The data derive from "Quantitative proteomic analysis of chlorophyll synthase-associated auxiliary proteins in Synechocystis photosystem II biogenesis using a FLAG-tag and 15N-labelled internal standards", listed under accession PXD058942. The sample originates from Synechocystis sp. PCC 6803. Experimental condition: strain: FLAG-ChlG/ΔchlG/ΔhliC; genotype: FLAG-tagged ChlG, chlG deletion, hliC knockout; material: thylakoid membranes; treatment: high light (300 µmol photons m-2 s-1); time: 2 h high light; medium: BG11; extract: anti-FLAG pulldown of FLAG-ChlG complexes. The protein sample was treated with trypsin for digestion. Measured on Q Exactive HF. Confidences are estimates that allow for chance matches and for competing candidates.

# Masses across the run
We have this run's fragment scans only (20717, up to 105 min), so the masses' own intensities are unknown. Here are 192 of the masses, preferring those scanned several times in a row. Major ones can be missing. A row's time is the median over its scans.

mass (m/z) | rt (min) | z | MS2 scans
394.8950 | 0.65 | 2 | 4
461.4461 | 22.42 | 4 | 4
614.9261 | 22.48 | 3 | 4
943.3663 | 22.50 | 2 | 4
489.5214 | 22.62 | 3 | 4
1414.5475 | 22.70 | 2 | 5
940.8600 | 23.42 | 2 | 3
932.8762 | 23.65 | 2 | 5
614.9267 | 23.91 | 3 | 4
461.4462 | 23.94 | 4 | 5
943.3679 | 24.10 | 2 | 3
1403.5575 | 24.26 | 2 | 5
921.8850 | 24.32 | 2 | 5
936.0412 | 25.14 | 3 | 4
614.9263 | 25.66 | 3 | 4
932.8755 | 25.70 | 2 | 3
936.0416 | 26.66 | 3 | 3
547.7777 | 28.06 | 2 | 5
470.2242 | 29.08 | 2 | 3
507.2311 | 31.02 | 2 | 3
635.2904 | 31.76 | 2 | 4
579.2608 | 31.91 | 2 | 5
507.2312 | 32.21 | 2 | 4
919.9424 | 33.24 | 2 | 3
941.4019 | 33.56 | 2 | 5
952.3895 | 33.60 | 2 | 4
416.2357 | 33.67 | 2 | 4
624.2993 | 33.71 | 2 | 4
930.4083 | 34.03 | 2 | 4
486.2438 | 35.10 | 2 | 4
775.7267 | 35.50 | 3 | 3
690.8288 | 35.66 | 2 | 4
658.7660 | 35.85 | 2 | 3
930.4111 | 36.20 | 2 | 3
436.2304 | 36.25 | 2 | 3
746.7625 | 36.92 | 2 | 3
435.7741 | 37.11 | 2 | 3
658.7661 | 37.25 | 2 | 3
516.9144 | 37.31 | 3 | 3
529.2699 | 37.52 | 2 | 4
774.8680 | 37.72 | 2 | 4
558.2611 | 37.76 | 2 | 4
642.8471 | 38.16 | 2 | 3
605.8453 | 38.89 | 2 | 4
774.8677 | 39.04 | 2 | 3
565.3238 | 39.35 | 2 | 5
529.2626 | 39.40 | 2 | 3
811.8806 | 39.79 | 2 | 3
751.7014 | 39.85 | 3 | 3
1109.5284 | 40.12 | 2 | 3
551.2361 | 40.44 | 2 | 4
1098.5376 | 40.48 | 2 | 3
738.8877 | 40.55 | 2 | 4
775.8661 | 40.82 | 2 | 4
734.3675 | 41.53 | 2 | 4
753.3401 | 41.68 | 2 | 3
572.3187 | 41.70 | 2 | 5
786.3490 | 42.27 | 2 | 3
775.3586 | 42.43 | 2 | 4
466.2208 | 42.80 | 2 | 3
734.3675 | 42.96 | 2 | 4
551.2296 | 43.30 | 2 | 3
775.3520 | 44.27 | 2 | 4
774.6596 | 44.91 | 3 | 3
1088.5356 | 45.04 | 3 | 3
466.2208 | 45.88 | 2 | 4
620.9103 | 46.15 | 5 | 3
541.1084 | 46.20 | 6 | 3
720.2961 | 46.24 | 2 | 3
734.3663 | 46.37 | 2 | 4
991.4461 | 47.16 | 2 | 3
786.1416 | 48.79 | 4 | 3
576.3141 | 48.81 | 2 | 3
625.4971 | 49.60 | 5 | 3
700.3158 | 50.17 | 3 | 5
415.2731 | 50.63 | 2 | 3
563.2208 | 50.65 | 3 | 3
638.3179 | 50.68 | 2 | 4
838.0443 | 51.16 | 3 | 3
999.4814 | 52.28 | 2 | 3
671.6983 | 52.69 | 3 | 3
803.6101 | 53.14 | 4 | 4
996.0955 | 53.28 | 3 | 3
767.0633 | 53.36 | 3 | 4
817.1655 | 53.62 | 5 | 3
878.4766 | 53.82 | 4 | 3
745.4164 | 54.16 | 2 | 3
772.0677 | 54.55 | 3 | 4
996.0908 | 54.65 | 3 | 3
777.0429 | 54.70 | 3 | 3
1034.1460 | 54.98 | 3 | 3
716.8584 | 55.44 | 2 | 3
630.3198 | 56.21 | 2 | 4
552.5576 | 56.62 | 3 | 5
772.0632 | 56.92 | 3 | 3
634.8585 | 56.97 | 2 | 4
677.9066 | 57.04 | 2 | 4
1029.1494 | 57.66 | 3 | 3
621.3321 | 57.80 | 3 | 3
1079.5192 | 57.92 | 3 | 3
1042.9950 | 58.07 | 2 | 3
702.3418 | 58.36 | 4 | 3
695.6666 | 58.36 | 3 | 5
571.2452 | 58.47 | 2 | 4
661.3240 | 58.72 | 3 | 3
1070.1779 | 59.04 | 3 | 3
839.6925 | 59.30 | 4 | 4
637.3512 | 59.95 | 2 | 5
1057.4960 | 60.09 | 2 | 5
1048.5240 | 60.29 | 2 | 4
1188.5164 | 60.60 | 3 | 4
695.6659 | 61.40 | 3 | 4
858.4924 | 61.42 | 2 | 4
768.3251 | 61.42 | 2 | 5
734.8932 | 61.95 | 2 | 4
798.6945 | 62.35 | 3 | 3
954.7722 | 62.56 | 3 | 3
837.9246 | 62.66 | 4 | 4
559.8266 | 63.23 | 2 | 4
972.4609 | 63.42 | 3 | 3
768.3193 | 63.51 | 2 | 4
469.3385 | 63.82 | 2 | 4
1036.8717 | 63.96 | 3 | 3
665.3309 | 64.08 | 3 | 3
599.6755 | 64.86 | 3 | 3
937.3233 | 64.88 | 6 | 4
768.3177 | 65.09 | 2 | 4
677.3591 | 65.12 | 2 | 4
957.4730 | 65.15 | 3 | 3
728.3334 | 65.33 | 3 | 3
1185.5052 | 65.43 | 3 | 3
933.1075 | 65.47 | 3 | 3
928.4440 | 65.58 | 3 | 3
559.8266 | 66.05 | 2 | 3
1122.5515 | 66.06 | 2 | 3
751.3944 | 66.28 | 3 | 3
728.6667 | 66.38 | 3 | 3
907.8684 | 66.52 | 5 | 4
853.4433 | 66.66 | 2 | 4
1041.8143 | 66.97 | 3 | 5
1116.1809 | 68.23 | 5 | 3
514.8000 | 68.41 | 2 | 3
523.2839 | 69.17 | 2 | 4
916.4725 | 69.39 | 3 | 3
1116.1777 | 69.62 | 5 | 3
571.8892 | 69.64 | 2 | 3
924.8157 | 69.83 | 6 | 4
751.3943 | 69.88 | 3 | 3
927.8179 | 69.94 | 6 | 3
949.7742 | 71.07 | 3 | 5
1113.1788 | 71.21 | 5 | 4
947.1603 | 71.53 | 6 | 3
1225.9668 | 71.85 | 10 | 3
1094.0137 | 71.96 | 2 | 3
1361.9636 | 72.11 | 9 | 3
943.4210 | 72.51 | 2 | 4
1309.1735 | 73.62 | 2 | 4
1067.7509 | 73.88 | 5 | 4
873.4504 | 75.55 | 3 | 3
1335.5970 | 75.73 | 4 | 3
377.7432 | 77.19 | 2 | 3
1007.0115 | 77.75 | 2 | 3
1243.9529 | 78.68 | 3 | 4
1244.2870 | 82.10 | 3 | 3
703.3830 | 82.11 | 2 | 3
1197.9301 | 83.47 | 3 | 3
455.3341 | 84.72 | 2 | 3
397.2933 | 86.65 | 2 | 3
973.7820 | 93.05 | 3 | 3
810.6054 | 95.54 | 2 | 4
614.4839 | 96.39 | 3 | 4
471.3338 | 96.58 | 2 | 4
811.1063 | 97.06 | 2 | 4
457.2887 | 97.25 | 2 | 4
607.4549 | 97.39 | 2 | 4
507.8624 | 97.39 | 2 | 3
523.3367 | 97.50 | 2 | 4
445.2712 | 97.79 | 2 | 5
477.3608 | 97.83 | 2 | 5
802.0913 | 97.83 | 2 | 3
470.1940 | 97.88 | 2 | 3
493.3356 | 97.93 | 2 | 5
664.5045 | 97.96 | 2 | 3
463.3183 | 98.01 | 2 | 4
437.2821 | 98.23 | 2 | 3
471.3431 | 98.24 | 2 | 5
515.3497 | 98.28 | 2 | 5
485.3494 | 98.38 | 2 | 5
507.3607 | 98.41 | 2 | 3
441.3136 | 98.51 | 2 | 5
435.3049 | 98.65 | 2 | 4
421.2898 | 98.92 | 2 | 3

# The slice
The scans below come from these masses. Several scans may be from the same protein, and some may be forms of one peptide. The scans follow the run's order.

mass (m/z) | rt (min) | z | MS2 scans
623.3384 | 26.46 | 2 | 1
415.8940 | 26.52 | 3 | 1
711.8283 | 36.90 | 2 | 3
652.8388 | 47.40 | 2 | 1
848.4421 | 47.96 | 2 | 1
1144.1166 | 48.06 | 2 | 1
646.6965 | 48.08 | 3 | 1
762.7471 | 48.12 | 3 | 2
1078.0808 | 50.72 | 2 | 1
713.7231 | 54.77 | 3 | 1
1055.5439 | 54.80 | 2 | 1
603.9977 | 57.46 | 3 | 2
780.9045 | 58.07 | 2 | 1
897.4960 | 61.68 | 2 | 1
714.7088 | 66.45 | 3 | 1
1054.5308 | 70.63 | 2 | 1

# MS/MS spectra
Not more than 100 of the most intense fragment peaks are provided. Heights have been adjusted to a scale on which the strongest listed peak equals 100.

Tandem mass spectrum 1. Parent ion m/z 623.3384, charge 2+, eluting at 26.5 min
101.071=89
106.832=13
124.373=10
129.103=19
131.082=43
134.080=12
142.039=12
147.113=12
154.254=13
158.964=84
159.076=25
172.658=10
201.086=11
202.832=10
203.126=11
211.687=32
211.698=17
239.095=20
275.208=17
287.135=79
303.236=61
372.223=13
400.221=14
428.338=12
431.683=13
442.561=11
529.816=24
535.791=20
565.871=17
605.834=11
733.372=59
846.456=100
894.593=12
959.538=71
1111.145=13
What it could be:
1. SAQILAEEEKK - very strong
From: ATP synthase subunit b (atpF, P27181)
Ion assignments: 101.07 [imm(Q)], 129.10 [y1-H2O], 131.08 [a2], 147.11 [y1], 159.08 [b2], 201.09 [internal AE], 275.21 [y2], 287.14 [b3], 372.22 [a4], 400.22 [b4], 535.79 [y9-NH3 2+], 733.37 [y6], 846.46 [y7], 959.54 [y8]

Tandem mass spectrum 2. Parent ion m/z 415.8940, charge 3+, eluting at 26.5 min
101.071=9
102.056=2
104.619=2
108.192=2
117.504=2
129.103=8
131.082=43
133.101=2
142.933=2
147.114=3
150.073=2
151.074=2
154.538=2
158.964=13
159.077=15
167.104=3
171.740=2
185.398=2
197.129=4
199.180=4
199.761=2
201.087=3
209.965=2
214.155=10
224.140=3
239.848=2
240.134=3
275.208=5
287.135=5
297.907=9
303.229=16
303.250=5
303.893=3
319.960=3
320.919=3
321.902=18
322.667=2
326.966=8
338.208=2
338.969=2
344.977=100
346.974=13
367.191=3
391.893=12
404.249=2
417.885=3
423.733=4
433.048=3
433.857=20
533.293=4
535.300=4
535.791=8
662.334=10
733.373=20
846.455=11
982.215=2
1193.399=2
Same neutral mass as scan 1, in a different charge state and at about the same time. Recurring here: that scan's b2, b3, y1, y2, y6 and y7.
What it could be:
1. SAQILAEEEKK - very strong
From: ATP synthase subunit b (atpF, P27181)
Ion assignments: 101.07 [imm(Q)], 102.06 [imm(E)], 129.10 [y1-H2O], 131.08 [a2], 147.11 [y1], 159.08 [b2], 275.21 [y2], 287.14 [b3], 322.67 [y5-H2O 2+], 367.19 [y6 2+], 404.25 [y3], 423.73 [y7 2+], 533.29 [y4], 535.30 [y9-H2O 2+], 535.79 [y9-NH3 2+], 662.33 [y5], 733.37 [y6], 846.46 [y7]

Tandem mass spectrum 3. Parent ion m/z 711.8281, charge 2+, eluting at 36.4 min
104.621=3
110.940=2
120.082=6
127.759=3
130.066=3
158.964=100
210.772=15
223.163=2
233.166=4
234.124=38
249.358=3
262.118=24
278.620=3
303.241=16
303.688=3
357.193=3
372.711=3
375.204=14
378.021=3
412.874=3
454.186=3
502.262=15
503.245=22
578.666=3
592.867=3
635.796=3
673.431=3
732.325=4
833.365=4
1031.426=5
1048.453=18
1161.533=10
What it could be:
1. NFLNTTN[Deamidated]DPNSGK - weak
2. NFLNTTNDPN[Deamidated]SGK - very weak
These differ only in where the modification sits.
From: Photosystem I reaction center subunit III (psaF, P29256)
Ion assignments under the best match: 120.08 [imm(F)], 234.12 [a2], 262.12 [b2], 357.19 [b3-H2O], 375.20 [b3], 502.26 [y5], 732.33 [y7], 833.37 [y8], 1031.43 [y10-NH3], 1048.45 [y10], 1161.53 [y11]

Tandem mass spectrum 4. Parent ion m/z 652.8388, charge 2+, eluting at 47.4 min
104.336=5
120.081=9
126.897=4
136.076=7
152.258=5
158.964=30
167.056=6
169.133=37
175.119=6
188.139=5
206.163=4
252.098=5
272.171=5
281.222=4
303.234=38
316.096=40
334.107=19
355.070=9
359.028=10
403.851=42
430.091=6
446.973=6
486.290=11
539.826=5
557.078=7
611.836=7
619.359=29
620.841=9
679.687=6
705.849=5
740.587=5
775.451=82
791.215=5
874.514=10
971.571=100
What it could be:
1. EGM[Oxidation]PVGVMVTLR - strong
From: Large ribosomal subunit protein uL5 (rplE, P73308)
Ion assignments: 175.12 [y1], 316.10 [b3-H2O], 334.11 [b3], 486.29 [y9 2+], 619.36 [y5], 620.84 [parent-CH4SO 2+], 775.45 [y7], 874.51 [y8], 971.57 [y9]

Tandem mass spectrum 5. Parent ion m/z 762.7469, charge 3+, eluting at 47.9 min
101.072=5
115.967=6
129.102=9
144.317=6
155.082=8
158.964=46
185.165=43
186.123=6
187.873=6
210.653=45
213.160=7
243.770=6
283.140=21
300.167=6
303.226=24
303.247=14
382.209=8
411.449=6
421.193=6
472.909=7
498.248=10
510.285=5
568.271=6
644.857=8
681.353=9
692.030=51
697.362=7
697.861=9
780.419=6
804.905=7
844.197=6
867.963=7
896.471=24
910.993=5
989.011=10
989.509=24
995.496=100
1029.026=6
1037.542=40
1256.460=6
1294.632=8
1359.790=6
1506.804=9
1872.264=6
What it could be:
1. LVPGQGEVIVNGKPGEIYFNR - strong
From: Small ribosomal subunit protein uS9 (rpsI, P73293)
Ion assignments: 101.07 [imm(Q)], 155.08 [internal PG], 185.17 [a2], 186.12 [internal GK], 213.16 [b2], 283.14 [internal PGQ], 300.17 [internal NGK], 382.21 [internal VPGQ], 498.25 [y8 2+], 568.27 [internal PGQGEV], 681.35 [b7], 692.03 [y19 3+], 697.36 [y12 2+], 697.86 [y12 2+ M+1], 780.42 [b8], 867.96 [y15 2+], 896.47 [y16 2+], 989.01 [y18 2+], 995.50 [y8], 1029.03 [y19-NH3 2+], 1037.54 [y19 2+], 1294.63 [y11], 1506.80 [y13]

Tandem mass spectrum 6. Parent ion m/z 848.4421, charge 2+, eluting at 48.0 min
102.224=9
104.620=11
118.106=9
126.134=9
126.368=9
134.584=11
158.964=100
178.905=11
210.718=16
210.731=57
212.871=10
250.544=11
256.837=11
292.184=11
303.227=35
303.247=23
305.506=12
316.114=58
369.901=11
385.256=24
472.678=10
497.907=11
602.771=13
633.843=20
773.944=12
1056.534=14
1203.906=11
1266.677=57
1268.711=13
What it could be:
1. AEDLPLNQNDTVPLR as its M+1 isotope - moderate
From: Slr1624 protein (slr1624, P74339), if the peptide is right
Ion assignments: 316.11 [b3], 385.26 [y3], 633.84 [y11 2+], 1056.53 [y9], 1266.68 [y11]

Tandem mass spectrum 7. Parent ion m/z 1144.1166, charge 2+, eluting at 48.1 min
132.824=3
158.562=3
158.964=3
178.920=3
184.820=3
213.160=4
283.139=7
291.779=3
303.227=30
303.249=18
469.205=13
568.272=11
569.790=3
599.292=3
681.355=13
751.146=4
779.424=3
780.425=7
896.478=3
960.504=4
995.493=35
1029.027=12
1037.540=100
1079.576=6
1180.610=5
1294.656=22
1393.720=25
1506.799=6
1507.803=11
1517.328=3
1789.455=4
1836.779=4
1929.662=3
What it could be:
1. LVPGQGEVIVNGKPGEIYFNR as its M+1 isotope - very strong
From: Small ribosomal subunit protein uS9 (rpsI, P73293)
Ion assignments: 213.16 [b2], 283.14 [internal PGQ], 469.21 [internal PGQGE], 568.27 [internal PGQGEV], 599.29 [y4], 681.36 [b7], 779.42 [b16-NH3 2+], 780.43 [b8], 896.48 [y16 2+], 960.50 [y17 2+], 995.49 [y8], 1029.03 [y19-NH3 2+], 1037.54 [y19 2+], 1180.61 [y10], 1294.66 [y11], 1393.72 [y12], 1506.80 [y13], 1507.80 [y13 M+1]

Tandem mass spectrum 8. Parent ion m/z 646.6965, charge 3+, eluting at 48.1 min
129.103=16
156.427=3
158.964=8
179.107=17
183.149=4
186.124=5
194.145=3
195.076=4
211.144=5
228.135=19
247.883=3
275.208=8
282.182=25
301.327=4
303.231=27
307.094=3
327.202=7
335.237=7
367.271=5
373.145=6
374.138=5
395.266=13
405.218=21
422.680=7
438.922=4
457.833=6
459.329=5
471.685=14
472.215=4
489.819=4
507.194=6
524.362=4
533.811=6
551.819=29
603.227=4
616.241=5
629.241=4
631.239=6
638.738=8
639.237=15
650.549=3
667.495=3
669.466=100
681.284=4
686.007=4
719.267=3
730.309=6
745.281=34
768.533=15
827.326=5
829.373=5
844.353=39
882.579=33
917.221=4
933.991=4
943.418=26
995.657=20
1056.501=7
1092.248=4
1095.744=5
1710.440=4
What it could be:
1. NPEM[Oxidation]QEVVINVPLAIKK - strong
2. PNEM[Oxidation]QEVVINVPLAIKK - very weak
Two adjacent residues could be the other way round.
From: Photosystem I reaction center subunit III (psaF, P29256)
Ion assignments under the best match: 129.10 [y1-H2O], 183.15 [internal PL-CO], 195.08 [b2-NH3], 211.14 [internal PL], 228.14 [internal IN], 275.21 [y2], 282.18 [internal PLA], 327.20 [internal VIN], 335.24 [y6 2+], 374.14 [internal PEM[Oxidation]], 395.27 [internal PLAI], 459.33 [y4], 489.82 [y9-NH3 2+], 616.24 [b5], 631.24 [internal PEM[Oxidation]QE], 669.47 [y6], 681.28 [b6-CH4SO], 730.31 [internal PEM[Oxidation]QEV], 745.28 [b6], 768.53 [y7], 827.33 [b7-NH3], 844.35 [b7], 882.58 [y8], 943.42 [b8], 995.66 [y9], 1056.50 [b9]

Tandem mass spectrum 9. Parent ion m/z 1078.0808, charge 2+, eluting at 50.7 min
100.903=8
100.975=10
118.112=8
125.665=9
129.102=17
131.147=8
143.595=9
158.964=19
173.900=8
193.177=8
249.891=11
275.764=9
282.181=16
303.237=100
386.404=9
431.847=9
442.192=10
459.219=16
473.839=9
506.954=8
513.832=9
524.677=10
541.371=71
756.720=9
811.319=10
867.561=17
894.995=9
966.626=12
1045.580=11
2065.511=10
What it could be:
1. ESKNPEM[Oxidation]QEVVINVPLAIK as its M+1 isotope - weak
From: Photosystem I reaction center subunit III (psaF, P29256), if the peptide is right
Ion assignments: 129.10 [y1-H2O], 282.18 [internal PLA], 442.19 [b4-NH3], 459.22 [b4], 541.37 [y5], 867.56 [y8], 966.63 [y9], 1045.58 [parent-CH4SO 2+]

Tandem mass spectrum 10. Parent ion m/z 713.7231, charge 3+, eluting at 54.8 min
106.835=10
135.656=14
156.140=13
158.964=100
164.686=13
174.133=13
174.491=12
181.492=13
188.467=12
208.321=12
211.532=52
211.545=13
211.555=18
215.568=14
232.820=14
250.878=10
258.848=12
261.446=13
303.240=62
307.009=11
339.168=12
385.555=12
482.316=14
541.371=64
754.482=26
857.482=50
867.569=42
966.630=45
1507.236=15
What it could be:
1. ESKNPEMQEVVINVPLAIK as its M+1 isotope - weak
From: Photosystem I reaction center subunit III (psaF, P29256), if the peptide is right
Ion assignments: 541.37 [y5], 754.48 [y7], 867.57 [y8], 966.63 [y9]

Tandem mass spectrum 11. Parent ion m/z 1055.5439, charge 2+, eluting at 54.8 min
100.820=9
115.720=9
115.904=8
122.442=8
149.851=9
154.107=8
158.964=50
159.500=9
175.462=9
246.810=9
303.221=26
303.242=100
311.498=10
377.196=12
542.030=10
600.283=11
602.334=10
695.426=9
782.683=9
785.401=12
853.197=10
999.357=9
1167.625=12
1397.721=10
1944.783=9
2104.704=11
What it could be:
1. VIEEEITELPTAPSEPLDK - weak
From: Slr1624 protein (slr1624, P74339), if the peptide is right
Ion assignments: 600.28 [b5], 785.40 [y7], 1167.63 [y11], 1397.72 [y13]

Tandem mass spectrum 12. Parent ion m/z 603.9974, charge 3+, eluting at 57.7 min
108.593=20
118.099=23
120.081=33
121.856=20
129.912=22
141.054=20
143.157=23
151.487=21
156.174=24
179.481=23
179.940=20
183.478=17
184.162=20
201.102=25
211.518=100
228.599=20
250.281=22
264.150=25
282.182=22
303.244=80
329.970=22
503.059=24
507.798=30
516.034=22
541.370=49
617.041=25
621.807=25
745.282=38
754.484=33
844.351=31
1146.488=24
Compared with scan 8, this peptide measures about 128.10 Da lighter. Recurring here: scan 8's b6 and b7. Shifted by that mass: scan 8's y6 to 541.37 (y5 here), y8 to 754.48 (y7 here).
What it could be:
1. NPEM[Oxidation]QEVVINVPLAIK - strong
From: Photosystem I reaction center subunit III (psaF, P29256)
Ion assignments: 541.37 [y5], 745.28 [b6], 754.48 [y7], 844.35 [b7]

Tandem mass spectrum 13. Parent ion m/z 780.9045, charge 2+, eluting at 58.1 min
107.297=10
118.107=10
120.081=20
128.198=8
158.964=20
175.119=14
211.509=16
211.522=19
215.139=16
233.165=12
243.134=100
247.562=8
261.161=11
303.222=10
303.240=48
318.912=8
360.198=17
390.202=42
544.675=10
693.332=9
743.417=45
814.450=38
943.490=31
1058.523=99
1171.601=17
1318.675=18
What it could be:
1. LEFIDEAGNLVANR - very strong
From: Slr1624 protein (slr1624, P74339)
Ion assignments: 120.08 [imm(F)], 175.12 [y1], 215.14 [a2], 233.17 [internal FI-CO], 243.13 [b2], 261.16 [internal FI], 360.20 [y3], 390.20 [b3], 743.42 [y7], 814.45 [y8], 943.49 [y9], 1058.52 [y10], 1171.60 [y11], 1318.68 [y12]

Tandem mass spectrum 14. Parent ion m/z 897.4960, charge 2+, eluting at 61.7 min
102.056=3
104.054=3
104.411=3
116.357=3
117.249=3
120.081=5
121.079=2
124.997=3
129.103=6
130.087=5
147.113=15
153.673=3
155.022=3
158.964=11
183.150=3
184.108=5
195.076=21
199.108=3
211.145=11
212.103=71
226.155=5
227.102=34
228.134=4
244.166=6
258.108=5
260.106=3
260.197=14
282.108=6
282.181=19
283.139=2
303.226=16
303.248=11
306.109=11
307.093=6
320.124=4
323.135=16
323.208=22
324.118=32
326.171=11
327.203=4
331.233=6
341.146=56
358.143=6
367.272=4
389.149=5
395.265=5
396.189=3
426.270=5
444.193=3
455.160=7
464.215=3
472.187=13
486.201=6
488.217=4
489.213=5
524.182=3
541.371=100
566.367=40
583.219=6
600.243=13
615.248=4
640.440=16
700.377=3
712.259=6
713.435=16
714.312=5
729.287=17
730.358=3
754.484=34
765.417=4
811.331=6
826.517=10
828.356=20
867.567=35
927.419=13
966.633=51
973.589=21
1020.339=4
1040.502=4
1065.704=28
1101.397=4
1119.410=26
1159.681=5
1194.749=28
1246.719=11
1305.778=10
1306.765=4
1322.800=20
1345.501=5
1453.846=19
Relative to scan 12, this peptide measures about 15.99 Da lighter. Shared peaks include that scan's y5 and y7. Moved by the same mass: scan 12's b6 to 729.29, b7 to 828.36.
What it could be:
1. NPEMQEVVINVPLAIK - very strong
From: Photosystem I reaction center subunit III (psaF, P29256)
Ion assignments: 102.06 [imm(E)], 104.05 [imm(M)], 129.10 [y1-H2O], 130.09 [y1-NH3], 147.11 [y1], 183.15 [internal PL-CO], 184.11 [a2], 195.08 [b2-NH3], 199.11 [internal PE-CO], 211.15 [internal PL], 212.10 [b2], 227.10 [internal PE], 228.13 [internal IN], 258.11 [internal QE], 260.11 [internal MQ], 260.20 [y2], 282.18 [internal PLA], 323.14 [b3-H2O], 324.12 [b3-NH3], 327.20 [internal VIN], 331.23 [y3], 341.15 [b3], 358.14 [internal PEM], 389.15 [internal EMQ], 395.27 [internal PLAI], 426.27 [internal VVIN], 444.19 [a4], 455.16 [b4-NH3], 472.19 [b4], 486.20 [internal PEMQ], 488.22 [internal MQEV], 541.37 [y5], 583.22 [b5-NH3], 600.24 [b5], 615.25 [internal PEMQE], 640.44 [y6], 712.26 [b6-NH3], 714.31 [internal PEMQEV], 729.29 [b6], 754.48 [y7], 811.33 [b7-NH3], 828.36 [b7], 867.57 [y8], 927.42 [b8], 966.63 [y9], 1040.50 [b9], 1065.70 [y10], 1194.75 [y11], 1305.78 [y12-NH3], 1322.80 [y12], 1453.85 [y13]

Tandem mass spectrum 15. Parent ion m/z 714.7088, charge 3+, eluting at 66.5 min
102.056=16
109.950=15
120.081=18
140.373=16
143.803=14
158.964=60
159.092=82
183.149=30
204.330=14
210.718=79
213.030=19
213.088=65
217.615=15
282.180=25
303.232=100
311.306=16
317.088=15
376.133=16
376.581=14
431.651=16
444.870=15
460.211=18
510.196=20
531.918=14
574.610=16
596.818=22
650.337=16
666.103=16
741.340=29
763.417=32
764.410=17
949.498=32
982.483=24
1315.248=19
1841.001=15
What it could be:
1. KM[Oxidation]LGGFLWPLAAVGEYTSGK as its M+1 isotope - strong
From: Photosystem I reaction center subunit III (psaF, P29256)
Ion assignments: 102.06 [imm(E)], 120.08 [imm(F)], 159.09 [imm(W)], 282.18 [internal PLA], 596.82 [y12 2+], 650.34 [b6], 741.34 [y7], 763.42 [b7], 949.50 [b8], 982.48 [y10]

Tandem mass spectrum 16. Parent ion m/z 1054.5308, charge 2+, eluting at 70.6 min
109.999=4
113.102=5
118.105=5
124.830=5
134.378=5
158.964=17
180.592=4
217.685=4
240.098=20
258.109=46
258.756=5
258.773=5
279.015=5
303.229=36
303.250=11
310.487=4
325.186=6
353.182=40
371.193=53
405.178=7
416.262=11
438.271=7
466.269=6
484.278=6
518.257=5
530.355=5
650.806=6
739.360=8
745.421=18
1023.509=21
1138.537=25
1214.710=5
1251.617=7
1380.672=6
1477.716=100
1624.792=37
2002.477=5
What it could be:
1. EQLIFPEIDYDTIDQIR - very strong
From: Large ribosomal subunit protein uL5 (rplE, P73308)
Ion assignments: 240.10 [b2-H2O], 258.11 [b2], 353.18 [b3-H2O], 371.19 [b3], 416.26 [y3], 466.27 [b4-H2O], 484.28 [b4], 739.36 [y12 2+], 745.42 [y6], 1023.51 [y8], 1138.54 [y9], 1251.62 [y10], 1380.67 [y11], 1477.72 [y12], 1624.79 [y13]

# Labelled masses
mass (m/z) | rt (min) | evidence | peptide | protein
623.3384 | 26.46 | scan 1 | SAQILAEEEKK | atpF
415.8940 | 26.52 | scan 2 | SAQILAEEEKK | atpF
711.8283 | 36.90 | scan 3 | NFLNTTN[Deamidated]DPNSGK (site uncertain) | psaF
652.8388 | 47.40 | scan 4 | EGM[Oxidation]PVGVMVTLR | rplE
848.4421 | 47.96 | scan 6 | AEDLPLNQNDTVPLR as its M+1 isotope (uncertain) | Slr1624 protein (P74339), if the peptide is right
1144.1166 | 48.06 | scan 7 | LVPGQGEVIVNGKPGEIYFNR as its M+1 isotope | rpsI
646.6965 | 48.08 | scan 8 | NPEM[Oxidation]QEVVINVPLAIKK | psaF
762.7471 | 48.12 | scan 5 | LVPGQGEVIVNGKPGEIYFNR | rpsI
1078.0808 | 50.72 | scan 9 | ESKNPEM[Oxidation]QEVVINVPLAIK as its M+1 isotope (uncertain) | psaF, if the peptide is right
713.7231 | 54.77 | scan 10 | ESKNPEMQEVVINVPLAIK as its M+1 isotope (uncertain) | psaF, if the peptide is right
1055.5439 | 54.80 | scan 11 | VIEEEITELPTAPSEPLDK (uncertain) | Slr1624 protein (P74339), if the peptide is right
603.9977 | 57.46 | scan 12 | NPEM[Oxidation]QEVVINVPLAIK | psaF
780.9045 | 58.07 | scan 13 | LEFIDEAGNLVANR | Slr1624 protein (P74339)
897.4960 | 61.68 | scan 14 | NPEMQEVVINVPLAIK | psaF
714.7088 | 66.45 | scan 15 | KM[Oxidation]LGGFLWPLAAVGEYTSGK as its M+1 isotope | psaF
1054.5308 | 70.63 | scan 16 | EQLIFPEIDYDTIDQIR | rplE

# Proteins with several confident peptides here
- Scans 3, 8, 12, 14 and 15: 4 peptides of Photosystem I reaction center subunit III (psaF, P29256). These scans cover residues 44-56 and 117-152 of its 165 residues. Scans 9 and 10 may belong here too.
- Scans 4 and 16: 2 peptides of Large ribosomal subunit protein uL5 (rplE, P73308). These scans cover residues 82-93 and 135-151 of its 180 residues.